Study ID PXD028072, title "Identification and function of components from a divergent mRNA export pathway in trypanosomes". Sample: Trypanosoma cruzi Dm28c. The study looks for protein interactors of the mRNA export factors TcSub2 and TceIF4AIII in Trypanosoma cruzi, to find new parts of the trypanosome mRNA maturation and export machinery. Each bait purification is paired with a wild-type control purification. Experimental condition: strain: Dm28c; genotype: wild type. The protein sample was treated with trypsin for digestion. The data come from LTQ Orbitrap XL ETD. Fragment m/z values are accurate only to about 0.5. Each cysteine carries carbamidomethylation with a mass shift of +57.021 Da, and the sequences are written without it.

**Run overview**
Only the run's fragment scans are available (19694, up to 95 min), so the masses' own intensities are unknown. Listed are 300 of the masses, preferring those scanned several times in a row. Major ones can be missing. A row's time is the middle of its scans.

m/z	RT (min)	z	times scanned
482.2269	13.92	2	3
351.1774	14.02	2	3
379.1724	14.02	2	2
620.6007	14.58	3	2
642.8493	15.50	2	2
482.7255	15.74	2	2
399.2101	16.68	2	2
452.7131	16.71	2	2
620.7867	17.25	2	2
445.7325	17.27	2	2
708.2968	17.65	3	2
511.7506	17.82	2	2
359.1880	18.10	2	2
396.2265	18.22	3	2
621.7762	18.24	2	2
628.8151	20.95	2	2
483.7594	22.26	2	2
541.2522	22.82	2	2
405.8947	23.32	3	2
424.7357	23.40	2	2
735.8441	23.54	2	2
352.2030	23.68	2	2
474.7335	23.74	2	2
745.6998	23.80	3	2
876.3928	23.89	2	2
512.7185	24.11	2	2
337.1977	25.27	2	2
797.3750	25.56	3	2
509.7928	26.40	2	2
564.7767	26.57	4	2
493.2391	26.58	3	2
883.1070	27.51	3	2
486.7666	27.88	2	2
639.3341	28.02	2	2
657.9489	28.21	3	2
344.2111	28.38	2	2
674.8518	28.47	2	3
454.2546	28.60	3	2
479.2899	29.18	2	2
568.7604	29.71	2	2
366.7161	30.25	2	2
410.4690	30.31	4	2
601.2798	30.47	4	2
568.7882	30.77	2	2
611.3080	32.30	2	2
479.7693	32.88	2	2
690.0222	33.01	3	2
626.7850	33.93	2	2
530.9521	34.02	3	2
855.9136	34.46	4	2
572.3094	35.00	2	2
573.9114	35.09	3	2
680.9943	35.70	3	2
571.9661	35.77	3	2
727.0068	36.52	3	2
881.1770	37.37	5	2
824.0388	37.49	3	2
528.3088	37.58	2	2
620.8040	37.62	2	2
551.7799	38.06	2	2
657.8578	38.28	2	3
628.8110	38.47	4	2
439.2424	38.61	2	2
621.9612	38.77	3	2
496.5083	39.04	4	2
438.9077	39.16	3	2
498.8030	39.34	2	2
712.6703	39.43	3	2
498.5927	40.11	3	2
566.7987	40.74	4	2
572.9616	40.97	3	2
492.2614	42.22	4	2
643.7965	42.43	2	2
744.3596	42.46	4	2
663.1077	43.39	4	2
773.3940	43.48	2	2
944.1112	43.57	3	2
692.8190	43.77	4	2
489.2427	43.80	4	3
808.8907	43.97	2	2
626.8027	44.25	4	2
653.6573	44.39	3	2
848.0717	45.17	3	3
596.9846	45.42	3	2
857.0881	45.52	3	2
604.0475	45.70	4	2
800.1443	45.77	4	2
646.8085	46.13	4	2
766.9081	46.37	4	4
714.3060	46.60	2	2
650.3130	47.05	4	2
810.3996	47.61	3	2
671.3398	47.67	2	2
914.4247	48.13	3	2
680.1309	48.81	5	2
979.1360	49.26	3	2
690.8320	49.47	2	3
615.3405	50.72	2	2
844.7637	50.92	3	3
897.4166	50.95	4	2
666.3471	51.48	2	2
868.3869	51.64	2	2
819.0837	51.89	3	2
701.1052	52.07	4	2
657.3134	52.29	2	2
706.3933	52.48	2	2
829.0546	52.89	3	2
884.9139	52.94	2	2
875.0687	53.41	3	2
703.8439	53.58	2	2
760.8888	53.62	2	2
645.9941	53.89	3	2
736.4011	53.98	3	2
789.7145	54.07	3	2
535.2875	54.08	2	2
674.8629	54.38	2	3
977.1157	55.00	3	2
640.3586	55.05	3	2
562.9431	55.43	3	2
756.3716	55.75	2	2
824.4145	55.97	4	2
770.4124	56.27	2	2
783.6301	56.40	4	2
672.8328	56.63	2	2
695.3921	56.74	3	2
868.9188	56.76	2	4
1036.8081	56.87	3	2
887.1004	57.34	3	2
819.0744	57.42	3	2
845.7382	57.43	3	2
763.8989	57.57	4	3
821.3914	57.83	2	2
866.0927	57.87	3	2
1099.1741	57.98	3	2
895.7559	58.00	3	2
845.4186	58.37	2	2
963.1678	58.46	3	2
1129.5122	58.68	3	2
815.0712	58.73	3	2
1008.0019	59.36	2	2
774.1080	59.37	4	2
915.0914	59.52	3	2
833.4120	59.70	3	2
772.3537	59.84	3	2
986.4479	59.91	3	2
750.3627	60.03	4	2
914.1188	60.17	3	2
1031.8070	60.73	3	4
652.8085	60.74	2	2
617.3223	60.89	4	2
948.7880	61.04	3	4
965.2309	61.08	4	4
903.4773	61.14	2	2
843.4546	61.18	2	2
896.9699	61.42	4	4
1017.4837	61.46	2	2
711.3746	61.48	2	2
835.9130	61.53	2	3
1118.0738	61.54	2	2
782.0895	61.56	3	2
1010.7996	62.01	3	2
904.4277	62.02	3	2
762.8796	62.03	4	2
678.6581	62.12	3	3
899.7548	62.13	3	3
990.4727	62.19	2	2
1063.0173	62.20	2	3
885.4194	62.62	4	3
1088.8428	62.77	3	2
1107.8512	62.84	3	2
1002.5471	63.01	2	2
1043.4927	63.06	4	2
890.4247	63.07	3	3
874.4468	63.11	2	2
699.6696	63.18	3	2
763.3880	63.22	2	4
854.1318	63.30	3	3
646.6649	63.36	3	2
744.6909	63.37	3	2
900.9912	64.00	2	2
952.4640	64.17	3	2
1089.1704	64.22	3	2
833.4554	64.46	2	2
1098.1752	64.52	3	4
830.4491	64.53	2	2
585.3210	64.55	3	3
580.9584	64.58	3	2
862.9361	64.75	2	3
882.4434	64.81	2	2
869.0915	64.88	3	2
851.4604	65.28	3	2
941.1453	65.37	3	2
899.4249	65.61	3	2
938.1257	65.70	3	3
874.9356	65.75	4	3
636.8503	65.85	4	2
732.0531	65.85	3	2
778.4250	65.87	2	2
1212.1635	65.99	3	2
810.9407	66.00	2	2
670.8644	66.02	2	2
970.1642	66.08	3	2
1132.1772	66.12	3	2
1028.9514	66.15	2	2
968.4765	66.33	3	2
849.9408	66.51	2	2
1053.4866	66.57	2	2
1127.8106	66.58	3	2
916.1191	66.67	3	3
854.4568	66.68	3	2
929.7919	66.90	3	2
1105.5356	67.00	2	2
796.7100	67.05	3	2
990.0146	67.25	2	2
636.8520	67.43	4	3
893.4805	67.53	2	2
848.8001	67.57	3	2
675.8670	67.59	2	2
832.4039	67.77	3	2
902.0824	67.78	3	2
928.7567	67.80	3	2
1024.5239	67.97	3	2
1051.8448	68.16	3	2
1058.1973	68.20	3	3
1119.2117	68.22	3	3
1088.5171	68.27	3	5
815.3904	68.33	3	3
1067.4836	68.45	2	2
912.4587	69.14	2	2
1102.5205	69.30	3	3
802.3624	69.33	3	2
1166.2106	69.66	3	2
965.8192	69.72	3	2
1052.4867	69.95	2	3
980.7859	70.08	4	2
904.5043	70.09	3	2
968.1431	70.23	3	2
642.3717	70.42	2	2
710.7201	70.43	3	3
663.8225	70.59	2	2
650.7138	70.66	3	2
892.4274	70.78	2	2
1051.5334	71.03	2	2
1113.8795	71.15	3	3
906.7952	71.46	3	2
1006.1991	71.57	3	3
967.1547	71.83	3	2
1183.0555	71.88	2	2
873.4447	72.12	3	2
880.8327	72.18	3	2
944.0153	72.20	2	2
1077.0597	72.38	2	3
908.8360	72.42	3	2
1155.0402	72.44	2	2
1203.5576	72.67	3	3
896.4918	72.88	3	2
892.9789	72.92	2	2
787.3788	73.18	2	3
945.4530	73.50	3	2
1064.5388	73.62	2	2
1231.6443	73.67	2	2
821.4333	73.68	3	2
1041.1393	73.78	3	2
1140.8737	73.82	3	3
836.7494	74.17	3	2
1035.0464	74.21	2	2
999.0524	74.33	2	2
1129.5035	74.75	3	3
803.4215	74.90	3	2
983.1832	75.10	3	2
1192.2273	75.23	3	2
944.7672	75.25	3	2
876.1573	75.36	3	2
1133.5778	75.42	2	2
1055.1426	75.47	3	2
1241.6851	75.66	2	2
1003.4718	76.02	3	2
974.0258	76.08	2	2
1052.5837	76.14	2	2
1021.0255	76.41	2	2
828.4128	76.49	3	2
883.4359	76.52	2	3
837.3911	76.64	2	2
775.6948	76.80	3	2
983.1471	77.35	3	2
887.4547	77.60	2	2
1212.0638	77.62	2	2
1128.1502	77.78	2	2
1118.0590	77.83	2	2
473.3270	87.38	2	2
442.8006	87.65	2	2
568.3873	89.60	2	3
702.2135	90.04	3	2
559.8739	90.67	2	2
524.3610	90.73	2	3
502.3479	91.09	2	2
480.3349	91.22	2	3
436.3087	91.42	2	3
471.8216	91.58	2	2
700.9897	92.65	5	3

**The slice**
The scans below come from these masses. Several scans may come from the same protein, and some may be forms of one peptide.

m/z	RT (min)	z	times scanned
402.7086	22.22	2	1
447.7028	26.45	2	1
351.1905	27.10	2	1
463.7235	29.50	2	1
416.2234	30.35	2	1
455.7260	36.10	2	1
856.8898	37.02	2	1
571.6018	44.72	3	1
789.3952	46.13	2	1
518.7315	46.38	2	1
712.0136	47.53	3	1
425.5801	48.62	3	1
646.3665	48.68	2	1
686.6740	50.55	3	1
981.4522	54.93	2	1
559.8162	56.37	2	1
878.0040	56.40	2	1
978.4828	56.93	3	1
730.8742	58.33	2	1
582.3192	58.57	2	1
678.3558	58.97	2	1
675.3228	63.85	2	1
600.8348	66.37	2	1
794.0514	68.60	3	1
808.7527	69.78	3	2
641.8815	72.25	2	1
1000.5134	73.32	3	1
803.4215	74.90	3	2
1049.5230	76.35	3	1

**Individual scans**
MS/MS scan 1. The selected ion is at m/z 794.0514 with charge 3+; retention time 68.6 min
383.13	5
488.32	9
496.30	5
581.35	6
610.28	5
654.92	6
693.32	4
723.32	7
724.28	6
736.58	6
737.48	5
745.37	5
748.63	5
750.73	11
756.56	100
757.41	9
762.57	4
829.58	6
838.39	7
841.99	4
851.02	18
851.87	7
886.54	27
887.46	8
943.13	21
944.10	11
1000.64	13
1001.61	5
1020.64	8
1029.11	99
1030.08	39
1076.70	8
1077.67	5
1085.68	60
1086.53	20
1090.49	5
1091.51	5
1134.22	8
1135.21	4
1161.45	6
Ranked matches:
#1 LPIGDLATQYFADHDIFCAGR (confidence 0.99)
Fragment ions: 723.32 y6, 838.39 y7, 488.32 y8^2+, 1090.49 y9, 1161.45 y10, 654.92 y11^2+, 736.58 y12^2+, 851.02 y14^2+, 886.54 y15^2+, 943.13 y16^2+, 1000.64 y17^2+, 1029.11 y18^2+, 1085.68 y19^2+, 1134.22 y20^2+, 756.56 y20^3+, 496.30 b5, 829.58 b15^2+, 841.99 y14-H2O^2+, 1076.70 y19-H2O^2+

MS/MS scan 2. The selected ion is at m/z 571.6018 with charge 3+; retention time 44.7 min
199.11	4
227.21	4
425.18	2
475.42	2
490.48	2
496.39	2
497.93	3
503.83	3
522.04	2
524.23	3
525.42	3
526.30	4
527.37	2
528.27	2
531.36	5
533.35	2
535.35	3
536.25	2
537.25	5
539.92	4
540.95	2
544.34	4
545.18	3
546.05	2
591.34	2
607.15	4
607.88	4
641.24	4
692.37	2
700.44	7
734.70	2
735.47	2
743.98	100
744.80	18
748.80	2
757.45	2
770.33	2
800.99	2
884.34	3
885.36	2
Ranked matches:
#1 LISWYDNETGYSHK (confidence 0.90)
Fragment ions: 591.34 y5, 700.44 y11^2+, 743.98 y12^2+, 227.21 b2, 199.11 a2

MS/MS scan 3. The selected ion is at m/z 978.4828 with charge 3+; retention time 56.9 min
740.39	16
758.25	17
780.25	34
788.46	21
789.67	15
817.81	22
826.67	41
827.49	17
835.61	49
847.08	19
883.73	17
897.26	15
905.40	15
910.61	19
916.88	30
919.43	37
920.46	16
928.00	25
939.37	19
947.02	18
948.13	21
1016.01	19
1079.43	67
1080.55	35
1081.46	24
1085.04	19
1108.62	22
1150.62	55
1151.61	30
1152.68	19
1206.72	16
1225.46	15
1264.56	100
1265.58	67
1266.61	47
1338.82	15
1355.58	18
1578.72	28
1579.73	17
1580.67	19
Ranked matches:
#1 EGTDTSQGKPQLISNINACMNVVDTIK (confidence 0.90)
Fragment ions: 788.46 y7, 919.43 y8, 1079.43 y9, 1150.62 y10, 1264.56 y11, 1578.72 y14, 1016.01 y18^2+, 916.88 y25^3+, 1355.58 b13, 835.61 b16^2+, 928.00 b18^2+, 1206.72 y22-H2O^2+, 758.25 b8-H2O, 1225.46 b12-NH3, 920.46 y8 isotope, 1080.55 y9 isotope, 1151.61 y10 isotope, 1265.58 y11 isotope, 1579.73 y14 isotope

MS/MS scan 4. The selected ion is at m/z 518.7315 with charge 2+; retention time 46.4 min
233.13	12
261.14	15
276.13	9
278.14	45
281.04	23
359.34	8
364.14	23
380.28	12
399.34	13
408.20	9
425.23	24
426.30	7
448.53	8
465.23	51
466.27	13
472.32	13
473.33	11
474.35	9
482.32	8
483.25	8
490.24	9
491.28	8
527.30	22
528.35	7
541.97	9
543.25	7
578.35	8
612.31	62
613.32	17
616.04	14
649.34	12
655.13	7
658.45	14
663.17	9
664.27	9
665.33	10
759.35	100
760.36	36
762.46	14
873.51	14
Ranked matches:
#1 YNFFTGCK (confidence 0.99)
Fragment ions: 364.14 y3, 465.23 y4, 233.13 y4^2+, 612.31 y5, 759.35 y6, 380.28 y6^2+, 873.51 y7, 278.14 b2, 425.23 b3, 261.14 b2-NH3, 408.20 b3-NH3, 426.30 b3 isotope, 466.27 y4 isotope, 613.32 y5 isotope, 760.36 y6 isotope

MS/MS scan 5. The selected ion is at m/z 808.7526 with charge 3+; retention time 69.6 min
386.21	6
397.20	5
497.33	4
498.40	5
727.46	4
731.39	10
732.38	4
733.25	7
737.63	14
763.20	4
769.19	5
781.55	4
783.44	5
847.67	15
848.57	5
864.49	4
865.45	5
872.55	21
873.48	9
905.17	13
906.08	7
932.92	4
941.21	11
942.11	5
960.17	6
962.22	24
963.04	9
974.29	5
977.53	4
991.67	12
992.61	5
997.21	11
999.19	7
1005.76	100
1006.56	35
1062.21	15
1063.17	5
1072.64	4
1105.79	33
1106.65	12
Ranked matches:
#1 DVSISNDGATIM(ox)NLLEIVHPAAK (confidence 0.99)
Fragment ions: 386.21 y4, 864.49 y8, 977.53 y9, 783.44 y14^2+, 847.67 y16^2+, 905.17 y17^2+, 962.22 y18^2+, 1005.76 y19^2+, 1062.21 y20^2+, 1105.79 y21^2+, 737.63 y21^3+, 731.39 b7, 1072.64 y10-H2O, 397.20 b4-H2O, 732.38 b7 isotope

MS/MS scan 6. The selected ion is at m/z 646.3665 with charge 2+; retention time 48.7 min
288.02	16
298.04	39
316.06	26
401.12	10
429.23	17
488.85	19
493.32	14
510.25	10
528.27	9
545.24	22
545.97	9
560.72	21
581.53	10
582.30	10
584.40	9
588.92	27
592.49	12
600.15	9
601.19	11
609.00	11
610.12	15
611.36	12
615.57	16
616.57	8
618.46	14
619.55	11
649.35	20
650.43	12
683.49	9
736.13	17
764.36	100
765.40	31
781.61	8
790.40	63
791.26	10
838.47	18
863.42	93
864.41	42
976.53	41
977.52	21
Ranked matches:
#1 DSILVDGVAFKK (confidence 0.99)
Fragment ions: 493.32 y4, 649.35 y6, 764.36 y7, 863.42 y8, 976.53 y9, 488.85 y9^2+, 545.24 y10^2+, 588.92 y11^2+, 316.06 b3, 429.23 b4, 528.27 b5, 298.04 b3-H2O, 510.25 b5-H2O, 288.02 a3, 401.12 a4, 765.40 y7 isotope, 864.41 y8 isotope, 977.52 y9 isotope

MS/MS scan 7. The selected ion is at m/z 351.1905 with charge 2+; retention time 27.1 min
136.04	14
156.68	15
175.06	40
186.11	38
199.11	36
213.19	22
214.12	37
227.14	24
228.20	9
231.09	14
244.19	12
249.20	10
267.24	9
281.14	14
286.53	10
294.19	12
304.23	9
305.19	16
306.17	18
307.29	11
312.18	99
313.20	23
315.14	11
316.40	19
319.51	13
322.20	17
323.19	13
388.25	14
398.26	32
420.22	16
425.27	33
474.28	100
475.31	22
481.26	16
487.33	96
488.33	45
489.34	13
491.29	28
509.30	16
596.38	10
Ranked matches: no confident match

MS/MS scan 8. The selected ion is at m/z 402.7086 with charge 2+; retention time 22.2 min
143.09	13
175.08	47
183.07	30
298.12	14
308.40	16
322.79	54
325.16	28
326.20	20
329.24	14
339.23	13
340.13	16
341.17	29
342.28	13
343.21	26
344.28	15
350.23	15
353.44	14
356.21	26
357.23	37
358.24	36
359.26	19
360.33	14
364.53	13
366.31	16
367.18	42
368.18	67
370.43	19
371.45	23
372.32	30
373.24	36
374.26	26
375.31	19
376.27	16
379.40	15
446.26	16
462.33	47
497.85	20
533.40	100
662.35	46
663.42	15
Ranked matches:
#1 AASEGELK (confidence 0.90)
Fragment ions: 446.26 y4, 662.35 y6, 367.18 y7^2+, 143.09 b2, 341.17 b4-H2O, 663.42 y6 isotope

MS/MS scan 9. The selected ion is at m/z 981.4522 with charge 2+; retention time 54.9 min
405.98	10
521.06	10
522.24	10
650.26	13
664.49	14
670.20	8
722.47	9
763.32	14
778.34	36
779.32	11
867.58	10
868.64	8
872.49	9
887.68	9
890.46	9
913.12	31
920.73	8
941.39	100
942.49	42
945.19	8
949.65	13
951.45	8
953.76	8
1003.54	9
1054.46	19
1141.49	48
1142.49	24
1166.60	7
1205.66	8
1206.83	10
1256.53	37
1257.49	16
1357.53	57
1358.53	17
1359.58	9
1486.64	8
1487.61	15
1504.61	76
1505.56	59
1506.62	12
Ranked matches:
#1 IGTSVFTDSLYNDEDASK (confidence 0.90)
Fragment ions: 778.34 y7, 941.39 y8, 1054.46 y9, 1141.49 y10, 1256.53 y11, 1357.53 y12, 1504.61 y13, 1486.64 y13-H2O, 1487.61 y13-NH3, 890.46 b9-H2O, 1003.54 b10-H2O, 1166.60 b11-H2O, 779.32 y7 isotope, 942.49 y8 isotope, 1142.49 y10 isotope, 1257.49 y11 isotope, 1358.53 y12 isotope, 1505.56 y13 isotope

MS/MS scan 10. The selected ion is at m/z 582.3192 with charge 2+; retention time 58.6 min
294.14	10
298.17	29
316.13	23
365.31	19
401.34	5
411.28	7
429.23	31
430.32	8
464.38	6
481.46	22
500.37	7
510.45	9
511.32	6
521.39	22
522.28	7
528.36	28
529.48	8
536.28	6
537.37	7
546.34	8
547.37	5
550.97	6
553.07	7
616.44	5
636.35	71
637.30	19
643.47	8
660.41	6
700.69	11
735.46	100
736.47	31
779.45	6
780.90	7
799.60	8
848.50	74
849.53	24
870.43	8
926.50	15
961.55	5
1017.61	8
Relative to scan 6, this peptide measures about 128.09 Da lighter. Recurring here: scan 6's b3, b4 and b5. Moved by the same mass: scan 6's y4 to 365.31 (y3 here), y6 to 521.39 (y5 here), y7 to 636.35 (y6 here), y8 to 735.46 (y7 here), y9 to 848.50 (y8 here).
Ranked matches:
#1 DSILVDGVAFK (confidence 0.99)
Fragment ions: 294.14 y2, 365.31 y3, 464.38 y4, 521.39 y5, 636.35 y6, 735.46 y7, 848.50 y8, 961.55 y9, 481.46 y9^2+, 316.13 b3, 429.23 b4, 528.36 b5, 643.47 b6, 799.60 b8, 870.43 b9, 1017.61 b10, 298.17 b3-H2O, 411.28 b4-H2O, 510.45 b5-H2O, 401.34 a4, 500.37 a5, 430.32 b4 isotope, 522.28 y5 isotope, 529.48 b5 isotope, 637.30 y6 isotope, 736.47 y7 isotope, 849.53 y8 isotope

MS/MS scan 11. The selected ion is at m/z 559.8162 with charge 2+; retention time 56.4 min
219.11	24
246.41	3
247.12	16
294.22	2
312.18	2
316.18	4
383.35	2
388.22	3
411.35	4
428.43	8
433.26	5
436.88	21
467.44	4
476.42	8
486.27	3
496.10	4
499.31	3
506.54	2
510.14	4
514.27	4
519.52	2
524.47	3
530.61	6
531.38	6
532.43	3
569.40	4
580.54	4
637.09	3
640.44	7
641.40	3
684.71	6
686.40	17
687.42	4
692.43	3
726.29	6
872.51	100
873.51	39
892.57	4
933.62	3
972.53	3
Ranked matches:
#1 FVWEPTLVK (confidence 0.99)
Fragment ions: 686.40 y6, 872.51 y7, 436.88 y7^2+, 486.27 y8^2+, 247.12 b2, 433.26 b3, 972.53 b8, 219.11 a2, 687.42 y6 isotope

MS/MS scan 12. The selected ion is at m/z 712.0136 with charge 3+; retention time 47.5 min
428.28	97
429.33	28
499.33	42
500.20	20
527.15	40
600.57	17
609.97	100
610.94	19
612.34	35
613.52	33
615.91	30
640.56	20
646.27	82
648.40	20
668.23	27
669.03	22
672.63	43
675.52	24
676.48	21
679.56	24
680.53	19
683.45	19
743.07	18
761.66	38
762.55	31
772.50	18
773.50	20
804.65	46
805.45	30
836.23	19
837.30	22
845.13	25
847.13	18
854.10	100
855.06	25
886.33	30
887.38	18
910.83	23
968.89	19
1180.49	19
Ranked matches:
#1 GQEIVSNASCTTNCLAPLAK (confidence 0.90)
Fragment ions: 428.28 y4, 499.33 y5, 612.34 y6, 772.50 y7, 668.23 y12^2+, 804.65 y15^2+, 910.83 y17^2+, 527.15 b5, 761.66 b14^2+, 615.91 b12-H2O^2+ or y11-H2O^2+, 854.10 y16^2+ or b16^2+, 886.33 y8 or b9, 429.33 y4 isotope

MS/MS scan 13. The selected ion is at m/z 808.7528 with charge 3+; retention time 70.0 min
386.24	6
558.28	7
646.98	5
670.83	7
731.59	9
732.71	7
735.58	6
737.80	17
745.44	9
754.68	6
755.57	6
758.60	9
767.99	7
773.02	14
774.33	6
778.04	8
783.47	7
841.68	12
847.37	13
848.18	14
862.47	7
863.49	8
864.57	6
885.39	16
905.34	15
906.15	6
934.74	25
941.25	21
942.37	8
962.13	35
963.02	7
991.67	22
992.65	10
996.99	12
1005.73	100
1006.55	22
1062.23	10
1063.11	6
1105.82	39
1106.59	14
The same precursor as scan 5 and at about the same time. Recurring here: that scan's y4, y14^2+, y17^2+, y18^2+, y19^2+, y20^2+, y21^2+ and y21^3+.
Ranked matches:
#1 DVSISNDGATIM(ox)NLLEIVHPAAK (confidence 0.99)
Fragment ions: 386.24 y4, 735.58 y7, 783.47 y14^2+, 905.34 y17^2+, 962.13 y18^2+, 1005.73 y19^2+, 670.83 y19^3+, 1062.23 y20^2+, 1105.82 y21^2+, 737.80 y21^3+, 847.37 y16^2+ or y8-NH3

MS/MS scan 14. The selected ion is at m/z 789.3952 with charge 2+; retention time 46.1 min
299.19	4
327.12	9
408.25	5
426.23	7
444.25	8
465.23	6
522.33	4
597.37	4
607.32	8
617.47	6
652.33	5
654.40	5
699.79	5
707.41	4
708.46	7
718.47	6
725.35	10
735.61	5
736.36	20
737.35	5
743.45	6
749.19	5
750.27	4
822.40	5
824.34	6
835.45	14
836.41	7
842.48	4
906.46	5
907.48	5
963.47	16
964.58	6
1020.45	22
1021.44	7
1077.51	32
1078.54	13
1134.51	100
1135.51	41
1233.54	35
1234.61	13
Ranked matches:
#1 TGSVVGGGGAVEMELSK (confidence 0.99)
Fragment ions: 607.32 y5, 736.36 y6, 835.45 y7, 906.46 y8, 963.47 y9, 1020.45 y10, 1077.51 y11, 1134.51 y12, 1233.54 y13, 617.47 y13^2+, 444.25 b5, 743.45 b10, 842.48 b11, 718.47 y6-H2O, 327.12 b4-H2O, 426.23 b5-H2O, 597.37 b8-H2O, 654.40 b9-H2O, 725.35 b10-H2O, 824.34 b11-H2O, 737.35 y6 isotope, 836.41 y7 isotope, 964.58 y9 isotope, 1021.44 y10 isotope, 1078.54 y11 isotope, 1135.51 y12 isotope, 1234.61 y13 isotope

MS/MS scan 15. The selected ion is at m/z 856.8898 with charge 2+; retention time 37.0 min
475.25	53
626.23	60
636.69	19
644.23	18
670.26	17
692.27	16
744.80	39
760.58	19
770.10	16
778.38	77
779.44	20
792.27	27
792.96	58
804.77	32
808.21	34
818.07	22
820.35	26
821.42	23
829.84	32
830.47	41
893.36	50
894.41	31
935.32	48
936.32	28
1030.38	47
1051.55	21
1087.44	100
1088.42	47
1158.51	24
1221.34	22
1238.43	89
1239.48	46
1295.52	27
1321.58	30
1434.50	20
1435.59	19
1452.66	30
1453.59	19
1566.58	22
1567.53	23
Ranked matches:
#1 (pyro)-QLSENAGHDSTDTLNK (confidence 0.99)
Fragment ions: 475.25 y4, 778.38 y7, 893.36 y8, 1030.38 y9, 1087.44 y10, 1158.51 y11, 636.69 y12^2+, 744.80 y14^2+, 626.23 b6, 820.35 b8, 935.32 b9, 1238.43 b12, 670.26 b13^2+, 1452.66 b14, 1566.58 b15, 692.27 y13-H2O^2+, 1221.34 b12-NH3, 1321.58 b13-H2O, 1434.50 b14-H2O, 792.27 a8 or y15-H2O^2+, 779.44 y7 isotope, 894.41 y8 isotope, 936.32 b9 isotope, 1088.42 y10 isotope, 1239.48 b12 isotope, 1453.59 b14 isotope, 1567.53 b15 isotope

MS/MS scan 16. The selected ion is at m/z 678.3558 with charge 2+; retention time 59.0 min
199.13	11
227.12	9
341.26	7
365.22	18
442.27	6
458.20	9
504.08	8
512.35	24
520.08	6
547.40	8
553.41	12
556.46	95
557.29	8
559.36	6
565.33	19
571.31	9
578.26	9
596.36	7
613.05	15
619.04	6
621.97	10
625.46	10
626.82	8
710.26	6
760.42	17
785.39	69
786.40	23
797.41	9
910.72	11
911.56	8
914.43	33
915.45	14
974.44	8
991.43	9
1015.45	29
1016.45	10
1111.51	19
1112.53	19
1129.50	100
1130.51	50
Ranked matches:
#1 LINTECLFFAK (confidence 0.99)
Fragment ions: 365.22 y3, 512.35 y4, 625.46 y5, 785.39 y6, 914.43 y7, 458.20 y7^2+, 1015.45 y8, 1129.50 y9, 565.33 y9^2+, 621.97 y10^2+, 227.12 b2, 341.26 b3, 442.27 b4, 571.31 b5, 991.43 b8, 1111.51 y9-H2O, 1112.53 y9-NH3, 556.46 y9-H2O^2+, 974.44 b8-NH3, 199.13 a2, 786.40 y6 isotope, 915.45 y7 isotope, 1016.45 y8 isotope, 1130.51 y9 isotope

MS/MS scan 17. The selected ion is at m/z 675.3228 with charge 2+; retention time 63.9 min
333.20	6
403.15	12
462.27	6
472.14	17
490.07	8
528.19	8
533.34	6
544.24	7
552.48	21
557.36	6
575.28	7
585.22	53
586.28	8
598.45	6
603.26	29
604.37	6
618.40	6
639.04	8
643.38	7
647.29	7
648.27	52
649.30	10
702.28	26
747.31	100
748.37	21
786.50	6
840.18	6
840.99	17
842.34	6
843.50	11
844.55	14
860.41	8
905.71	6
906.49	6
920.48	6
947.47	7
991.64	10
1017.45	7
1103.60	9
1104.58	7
Ranked matches:
#1 (pyro)-QYQSIVDAEWK (confidence 0.99)
Fragment ions: 333.20 y2, 533.34 y4, 648.27 y5, 747.31 y6, 860.41 y7, 947.47 y8, 403.15 b3, 490.07 b4, 603.26 b5, 702.28 b6, 1017.45 b9, 842.34 y7-H2O, 472.14 b4-H2O, 585.22 b5-H2O, 575.28 a5, 586.28 b5-H2O isotope, 604.37 b5 isotope, 649.30 y5 isotope, 748.37 y6 isotope

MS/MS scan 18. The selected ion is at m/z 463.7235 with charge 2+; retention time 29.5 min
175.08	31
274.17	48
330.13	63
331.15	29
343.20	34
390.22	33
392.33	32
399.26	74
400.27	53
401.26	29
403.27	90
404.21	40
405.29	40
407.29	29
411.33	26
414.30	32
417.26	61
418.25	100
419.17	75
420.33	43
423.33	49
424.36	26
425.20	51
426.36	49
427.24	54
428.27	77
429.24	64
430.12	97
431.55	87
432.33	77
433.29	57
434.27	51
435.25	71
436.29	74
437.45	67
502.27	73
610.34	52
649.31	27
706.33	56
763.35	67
Ranked matches:
#1 YGGM(ox)VEVR (confidence 0.99)
Fragment ions: 175.08 y1, 274.17 y2, 403.27 y3, 502.27 y4, 649.31 y5, 706.33 y6, 763.35 y7, 425.20 b4

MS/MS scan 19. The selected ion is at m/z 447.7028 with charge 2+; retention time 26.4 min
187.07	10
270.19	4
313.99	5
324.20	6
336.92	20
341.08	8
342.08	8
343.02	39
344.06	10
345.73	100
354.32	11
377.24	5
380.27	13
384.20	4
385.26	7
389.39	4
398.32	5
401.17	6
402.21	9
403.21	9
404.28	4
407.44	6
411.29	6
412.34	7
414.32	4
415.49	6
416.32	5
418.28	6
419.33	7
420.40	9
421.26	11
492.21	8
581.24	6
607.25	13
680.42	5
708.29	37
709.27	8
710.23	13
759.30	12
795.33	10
Ranked matches:
#1 VSTDDMAR (confidence 0.99)
Fragment ions: 377.24 y3, 492.21 y4, 607.25 y5, 708.29 y6, 795.33 y7, 398.32 y7^2+, 187.07 b2, 403.21 b4, 345.73 y6-H2O^2+, 270.19 b3-H2O, 385.26 b4-H2O, 709.27 y6 isotope

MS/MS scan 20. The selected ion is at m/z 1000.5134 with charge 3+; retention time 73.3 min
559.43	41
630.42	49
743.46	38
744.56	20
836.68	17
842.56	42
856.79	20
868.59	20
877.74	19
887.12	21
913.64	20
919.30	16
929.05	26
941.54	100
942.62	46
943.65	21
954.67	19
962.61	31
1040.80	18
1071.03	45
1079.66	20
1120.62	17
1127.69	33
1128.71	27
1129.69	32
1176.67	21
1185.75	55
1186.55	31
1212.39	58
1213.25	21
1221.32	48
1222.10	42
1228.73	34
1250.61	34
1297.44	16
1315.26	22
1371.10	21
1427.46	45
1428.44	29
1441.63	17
Ranked matches:
#1 SLVDIAM(ox)SQDHEVGDGTTSVVVLAGELLK (confidence 0.90)
Fragment ions: 559.43 y5, 630.42 y6, 743.46 y7, 842.56 y8, 941.54 y9, 1040.80 y10, 1127.69 y11, 1228.73 y12, 962.61 y19^2+, 1441.63 b13, 1079.66 b21^2+, 1185.75 b23^2+, 1221.32 b24^2+, 1371.10 b27^2+, 1427.46 b28^2+, 1176.67 b23-H2O^2+, 744.56 y7 isotope, 942.62 y9 isotope, 1128.71 y11 isotope

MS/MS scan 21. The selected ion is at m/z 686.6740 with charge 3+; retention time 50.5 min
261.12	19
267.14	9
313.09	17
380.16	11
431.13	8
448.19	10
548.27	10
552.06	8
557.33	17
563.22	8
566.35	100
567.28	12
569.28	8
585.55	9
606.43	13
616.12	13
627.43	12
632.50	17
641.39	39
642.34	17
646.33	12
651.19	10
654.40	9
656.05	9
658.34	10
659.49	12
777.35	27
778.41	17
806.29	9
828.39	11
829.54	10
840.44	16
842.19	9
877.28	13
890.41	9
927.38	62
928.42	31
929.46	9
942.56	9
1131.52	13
Ranked matches:
#1 SAAHLQGYVPSGLVDDAAMR (confidence 0.90)
Fragment ions: 448.19 y4, 563.22 y5, 777.35 y7, 890.41 y8, 1131.52 y11, 566.35 y11^2+, 616.12 y12^2+, 828.39 b8, 927.38 b9, 641.39 b13^2+, 806.29 b16^2+, 877.28 b18^2+, 942.56 b19^2+, 431.13 y4-NH3, 557.33 y11-H2O^2+, 632.50 b13-H2O^2+, 778.41 y7 isotope, 928.42 b9 isotope

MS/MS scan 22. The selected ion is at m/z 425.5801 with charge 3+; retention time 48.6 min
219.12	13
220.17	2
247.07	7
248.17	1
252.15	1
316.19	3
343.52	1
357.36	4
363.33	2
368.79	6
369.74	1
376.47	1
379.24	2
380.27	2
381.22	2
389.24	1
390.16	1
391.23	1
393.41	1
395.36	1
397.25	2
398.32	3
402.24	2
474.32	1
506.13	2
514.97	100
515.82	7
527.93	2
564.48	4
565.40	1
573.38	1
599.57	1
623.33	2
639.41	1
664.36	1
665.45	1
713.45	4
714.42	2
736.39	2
Against scan 11, the neutral mass is about 156.10 Da heavier. The peaks in common include scan 11's b2. Moved by the same mass, divided by the ion's charge: scan 11's y7^2+ to 514.97 (y8^2+ here), y8^2+ to 564.48 (y9^2+ here).
Ranked matches:
#1 FVWEPTLVKR (confidence 0.95)
Fragment ions: 713.45 y6, 357.36 y6^2+, 514.97 y8^2+, 564.48 y9^2+, 247.07 b2, 219.12 a2, 714.42 y6 isotope

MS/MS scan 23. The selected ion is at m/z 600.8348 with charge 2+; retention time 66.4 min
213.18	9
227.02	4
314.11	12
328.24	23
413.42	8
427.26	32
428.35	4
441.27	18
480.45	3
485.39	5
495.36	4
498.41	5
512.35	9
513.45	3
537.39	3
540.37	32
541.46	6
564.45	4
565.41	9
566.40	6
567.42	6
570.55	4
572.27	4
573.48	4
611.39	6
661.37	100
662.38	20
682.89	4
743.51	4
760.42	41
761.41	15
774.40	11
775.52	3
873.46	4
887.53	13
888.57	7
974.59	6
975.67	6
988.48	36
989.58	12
Ranked matches:
#1 VLDLVAYISAH (confidence 0.99)
Fragment ions: 227.02 y2, 314.11 y3, 427.26 y4, 661.37 y6, 760.42 y7, 873.46 y8, 988.48 y9, 213.18 b2, 328.24 b3, 441.27 b4, 540.37 b5, 611.39 b6, 774.40 b7, 887.53 b8, 974.59 b9, 572.27 y5-H2O, 413.42 a4, 512.35 a5, 428.35 y4 isotope, 541.46 b5 isotope, 662.38 y6 isotope, 761.41 y7 isotope, 775.52 b7 isotope, 888.57 b8 isotope, 989.58 y9 isotope

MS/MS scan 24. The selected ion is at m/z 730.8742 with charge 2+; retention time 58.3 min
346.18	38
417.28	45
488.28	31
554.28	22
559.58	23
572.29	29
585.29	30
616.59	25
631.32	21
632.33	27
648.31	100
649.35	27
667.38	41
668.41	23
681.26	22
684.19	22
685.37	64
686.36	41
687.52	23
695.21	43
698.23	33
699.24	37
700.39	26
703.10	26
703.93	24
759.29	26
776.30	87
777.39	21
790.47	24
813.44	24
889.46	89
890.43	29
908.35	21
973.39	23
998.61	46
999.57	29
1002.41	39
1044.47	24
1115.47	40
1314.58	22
Ranked matches:
#1 SLEELLQCAAAQK (confidence 0.99)
Fragment ions: 346.18 y3, 417.28 y4, 488.28 y5, 648.31 y6, 776.30 y7, 889.46 y8, 1002.41 y9, 572.29 b5, 685.37 b6, 813.44 b7, 973.39 b8, 1044.47 b9, 1115.47 b10, 1314.58 b12, 759.29 y7-NH3, 554.28 b5-H2O, 667.38 b6-H2O, 649.35 y6 isotope, 668.41 b6-H2O isotope, 777.39 y7 isotope, 890.43 y8 isotope

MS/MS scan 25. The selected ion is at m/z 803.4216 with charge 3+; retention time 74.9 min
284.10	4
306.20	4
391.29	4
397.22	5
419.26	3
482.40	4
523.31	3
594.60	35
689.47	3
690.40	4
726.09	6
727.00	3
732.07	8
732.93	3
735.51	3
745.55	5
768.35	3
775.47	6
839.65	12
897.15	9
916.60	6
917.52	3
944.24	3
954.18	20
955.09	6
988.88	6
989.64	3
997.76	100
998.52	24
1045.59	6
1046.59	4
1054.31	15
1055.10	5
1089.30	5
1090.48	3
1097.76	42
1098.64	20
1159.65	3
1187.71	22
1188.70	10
Compared with scan 5, the neutral mass is about 15.99 Da lighter. Shifted by that mass, divided by the ion's charge: that scan's y14^2+ to 775.47, y16^2+ to 839.65, y17^2+ to 897.15, y18^2+ to 954.18, y19^2+ to 997.76.
Ranked matches:
#1 DVSISNDGATIMNLLEIVHPAAK (confidence 0.90)
Fragment ions: 523.31 y5, 735.51 y7, 775.47 y14^2+, 839.65 y16^2+, 897.15 y17^2+, 954.18 y18^2+, 997.76 y19^2+, 1054.31 y20^2+, 1097.76 y21^2+, 732.07 y21^3+, 1187.71 y11-NH3, 284.10 b3-H2O, 397.22 b4-H2O, 1188.70 y11-NH3 isotope

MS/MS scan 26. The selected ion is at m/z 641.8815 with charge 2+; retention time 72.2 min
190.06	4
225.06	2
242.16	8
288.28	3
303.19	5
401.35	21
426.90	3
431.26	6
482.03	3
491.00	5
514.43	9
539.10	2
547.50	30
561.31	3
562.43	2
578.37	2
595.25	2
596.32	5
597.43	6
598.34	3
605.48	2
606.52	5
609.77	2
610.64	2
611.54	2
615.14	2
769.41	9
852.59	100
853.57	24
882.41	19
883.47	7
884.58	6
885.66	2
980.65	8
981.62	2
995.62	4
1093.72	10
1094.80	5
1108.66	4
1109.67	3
Ranked matches:
#1 (ac)-M(ox)IQPQLILLR (confidence 0.99)
Fragment ions: 288.28 y2, 401.35 y3, 514.43 y4, 852.59 y7, 426.90 y7^2+, 980.65 y8, 491.00 y8^2+, 1093.72 y9, 547.50 y9^2+, 190.06 b1, 303.19 b2, 431.26 b3, 769.41 b6, 882.41 b7, 995.62 b8, 1108.66 b9, 853.57 y7 isotope, 883.47 b7 isotope, 981.62 y8 isotope, 1094.80 y9 isotope, 1109.67 b9 isotope

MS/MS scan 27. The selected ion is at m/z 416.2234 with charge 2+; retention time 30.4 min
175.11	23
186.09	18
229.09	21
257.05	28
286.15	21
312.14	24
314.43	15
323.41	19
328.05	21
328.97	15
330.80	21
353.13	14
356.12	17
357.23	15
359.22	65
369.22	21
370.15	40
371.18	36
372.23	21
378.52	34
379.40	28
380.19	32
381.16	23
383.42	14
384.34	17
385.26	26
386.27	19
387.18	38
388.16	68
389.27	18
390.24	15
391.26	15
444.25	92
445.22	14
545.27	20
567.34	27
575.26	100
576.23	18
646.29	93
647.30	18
Ranked matches:
#1 GGAAMPISK (confidence 0.99)
Fragment ions: 444.25 y4, 575.26 y5, 646.29 y6, 359.22 y7^2+, 186.09 b3, 257.05 b4, 370.15 b5-H2O, 229.09 a4, 388.16 b5 or y8^2+, 445.22 y4 isotope, 576.23 y5 isotope, 647.30 y6 isotope

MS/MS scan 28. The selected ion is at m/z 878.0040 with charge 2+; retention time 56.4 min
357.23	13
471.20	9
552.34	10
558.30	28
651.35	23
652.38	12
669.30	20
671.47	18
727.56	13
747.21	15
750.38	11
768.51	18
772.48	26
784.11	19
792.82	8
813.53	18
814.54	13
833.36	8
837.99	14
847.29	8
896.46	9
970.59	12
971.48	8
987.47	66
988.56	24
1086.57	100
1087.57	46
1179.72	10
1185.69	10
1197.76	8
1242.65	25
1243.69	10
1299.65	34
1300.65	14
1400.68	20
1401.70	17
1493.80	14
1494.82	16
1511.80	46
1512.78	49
Ranked matches:
#1 VALATGGVVQSTLSNIPK (confidence 0.99)
Fragment ions: 357.23 y3, 471.20 y4, 558.30 y5, 671.47 y6, 772.48 y7, 987.47 y9, 1086.57 y10, 1185.69 y11, 1242.65 y12, 1299.65 y13, 1400.68 y14, 792.82 y16^2+, 669.30 b8, 768.51 b9, 896.46 b10, 1197.76 b13, 1511.80 b16, 727.56 y15-H2O^2+, 784.11 y16-H2O^2+, 552.34 b7-H2O, 651.35 b8-H2O, 750.38 b9-H2O, 1179.72 b13-H2O, 1493.80 b16-H2O, 1494.82 b16-NH3, 652.38 b8-H2O isotope, 988.56 y9 isotope, 1087.57 y10 isotope, 1243.69 y12 isotope, 1300.65 y13 isotope, 1401.70 y14 isotope, 1512.78 b16 isotope

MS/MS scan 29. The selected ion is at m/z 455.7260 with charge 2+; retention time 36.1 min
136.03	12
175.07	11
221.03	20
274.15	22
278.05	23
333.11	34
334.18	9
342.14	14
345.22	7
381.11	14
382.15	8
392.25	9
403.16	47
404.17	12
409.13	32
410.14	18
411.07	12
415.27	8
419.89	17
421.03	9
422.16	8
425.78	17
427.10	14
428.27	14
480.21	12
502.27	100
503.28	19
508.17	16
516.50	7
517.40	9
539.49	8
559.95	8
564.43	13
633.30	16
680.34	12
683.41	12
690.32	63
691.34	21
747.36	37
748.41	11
Relative to scan 18, this peptide measures about 16.00 Da lighter. Shared peaks include scan 18's y1, y2, y3 and y4. Shifted by that mass: that scan's b4 to 409.13, y5 to 633.30, y6 to 690.32, y7 to 747.36.
Ranked matches:
#1 YGGMVEVR (confidence 0.99)
Fragment ions: 175.07 y1, 274.15 y2, 403.16 y3, 502.27 y4, 633.30 y5, 690.32 y6, 747.36 y7, 221.03 b2, 278.05 b3, 409.13 b4, 508.17 b5, 381.11 a4, 480.21 a5, 404.17 y3 isotope, 503.28 y4 isotope, 691.34 y6 isotope, 748.41 y7 isotope

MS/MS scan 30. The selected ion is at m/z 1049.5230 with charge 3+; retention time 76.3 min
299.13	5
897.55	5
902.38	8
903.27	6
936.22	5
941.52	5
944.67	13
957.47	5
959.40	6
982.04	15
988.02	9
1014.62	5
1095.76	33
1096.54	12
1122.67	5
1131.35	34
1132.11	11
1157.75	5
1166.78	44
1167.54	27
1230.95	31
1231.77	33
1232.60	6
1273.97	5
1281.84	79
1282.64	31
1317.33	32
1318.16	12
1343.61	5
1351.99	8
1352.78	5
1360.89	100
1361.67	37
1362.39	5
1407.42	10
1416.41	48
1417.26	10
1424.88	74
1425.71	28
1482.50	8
Ranked matches:
#1 NAIQSATEAACLILSIDETVTNPESDAGKK (confidence 0.90)
Fragment ions: 902.38 y17^2+, 959.40 y18^2+, 1095.76 y20^2+, 1131.35 y21^2+, 1166.78 y22^2+, 1230.95 y23^2+, 1281.84 y24^2+, 1317.33 y25^2+, 1360.89 y26^2+, 1424.88 y27^2+, 988.02 y28^3+, 299.13 b3, 957.47 b10, 1343.61 b13, 1157.75 y22-H2O^2+, 982.04 y28-H2O^3+, 1351.99 y26-H2O^2+ or y26-NH3^2+

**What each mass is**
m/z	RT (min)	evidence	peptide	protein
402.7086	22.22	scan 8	AASEGELK	Glyceraldehyde-3-phosphate dehydrogenase (A0A2V2WDQ4)
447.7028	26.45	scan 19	VSTDDMAR	T-complex protein 1 subunit eta (A0A2V2XVZ6)
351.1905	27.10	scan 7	no label	-
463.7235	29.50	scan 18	YGGM(ox)VEVR	Glyceraldehyde-3-phosphate dehydrogenase (A0A2V2WDQ4)
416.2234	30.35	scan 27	GGAAMPISK	T-complex protein 1 subunit eta (A0A2V2XVZ6)
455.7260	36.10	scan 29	YGGMVEVR	Glyceraldehyde-3-phosphate dehydrogenase (A0A2V2WDQ4)
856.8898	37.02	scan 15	(pyro)-QLSENAGHDSTDTLNK	T-complex protein 1 subunit eta (A0A2V2XVZ6)
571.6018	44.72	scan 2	LISWYDNETGYSHK	Glyceraldehyde-3-phosphate dehydrogenase (A0A2V2WDQ4)
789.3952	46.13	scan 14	TGSVVGGGGAVEMELSK	T-complex protein 1 subunit eta (A0A2V2XVZ6)
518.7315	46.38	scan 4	YNFFTGCK	T-complex protein 1 subunit eta (A0A2V2XVZ6)
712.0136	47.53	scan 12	GQEIVSNASCTTNCLAPLAK	Glyceraldehyde-3-phosphate dehydrogenase (A0A2V2WDQ4)
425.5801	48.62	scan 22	FVWEPTLVKR	T-complex protein 1 subunit eta (A0A2V2XVZ6)
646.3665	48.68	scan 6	DSILVDGVAFKK	T-complex protein 1 subunit eta (A0A2V2XVZ6)
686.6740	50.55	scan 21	SAAHLQGYVPSGLVDDAAMR	Uncharacterized protein (V5DLN7)
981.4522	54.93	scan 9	IGTSVFTDSLYNDEDASK	Uncharacterized protein (V5DLN7)
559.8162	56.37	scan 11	FVWEPTLVK	T-complex protein 1 subunit eta (A0A2V2XVZ6)
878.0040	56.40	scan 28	VALATGGVVQSTLSNIPK	T-complex protein 1 subunit eta (A0A2V2XVZ6)
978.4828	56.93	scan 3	EGTDTSQGKPQLISNINACMNVVDTIK	T-complex protein 1 subunit eta (A0A2V2XVZ6)
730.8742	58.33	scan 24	SLEELLQCAAAQK	Uncharacterized protein (V5DLN7)
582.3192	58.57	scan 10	DSILVDGVAFK	T-complex protein 1 subunit eta (A0A2V2XVZ6)
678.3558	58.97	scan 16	LINTECLFFAK	T-complex protein 1 subunit eta (A0A2V2XVZ6)
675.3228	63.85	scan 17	(pyro)-QYQSIVDAEWK	T-complex protein 1 subunit eta (A0A2V2XVZ6)
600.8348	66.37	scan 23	VLDLVAYISAH	Glyceraldehyde-3-phosphate dehydrogenase (A0A2V2WDQ4)
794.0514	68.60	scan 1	LPIGDLATQYFADHDIFCAGR	T-complex protein 1 subunit eta (A0A2V2XVZ6)
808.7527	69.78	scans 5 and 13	DVSISNDGATIM(ox)NLLEIVHPAAK	T-complex protein 1 subunit eta (A0A2V2XVZ6)
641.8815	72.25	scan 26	(ac)-M(ox)IQPQLILLR	T-complex protein 1 subunit eta (A0A2V2XVZ6)
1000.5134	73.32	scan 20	SLVDIAM(ox)SQDHEVGDGTTSVVVLAGELLK	T-complex protein 1 subunit eta (A0A2V2XVZ6)
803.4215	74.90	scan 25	DVSISNDGATIMNLLEIVHPAAK	T-complex protein 1 subunit eta (A0A2V2XVZ6)
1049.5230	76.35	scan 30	NAIQSATEAACLILSIDETVTNPESDAGKK	T-complex protein 1 subunit eta (A0A2V2XVZ6)

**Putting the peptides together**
- Scans 1, 3, 4, 5, 6, 10, 11, 13, 14, 15, 16, 17, 19, 20, 22, 25, 26, 27, 28 and 30: 18 peptides of T-complex protein 1 subunit eta (C3747_1g648, A0A2V2XVZ6). These scans cover residues 1-37, 54-105, 165-175, 205-216, 260-270, 291-337, 356-363, 400-416, 446-461, 492-531 and 538-546 of its 568 residues.
- Scans 2, 8, 12, 18, 23 and 29: 5 peptides of Glyceraldehyde-3-phosphate dehydrogenase (C3747_110g30, A0A2V2WDQ4). These scans cover residues 60-67, 147-166, 268-275 and 314-338 of its 338 residues.
- Scans 9, 21 and 24: 3 peptides of Uncharacterized protein (TCDM_02918, V5DLN7). These scans cover residues 599-618, 936-948 and 1328-1345 of its 1406 residues.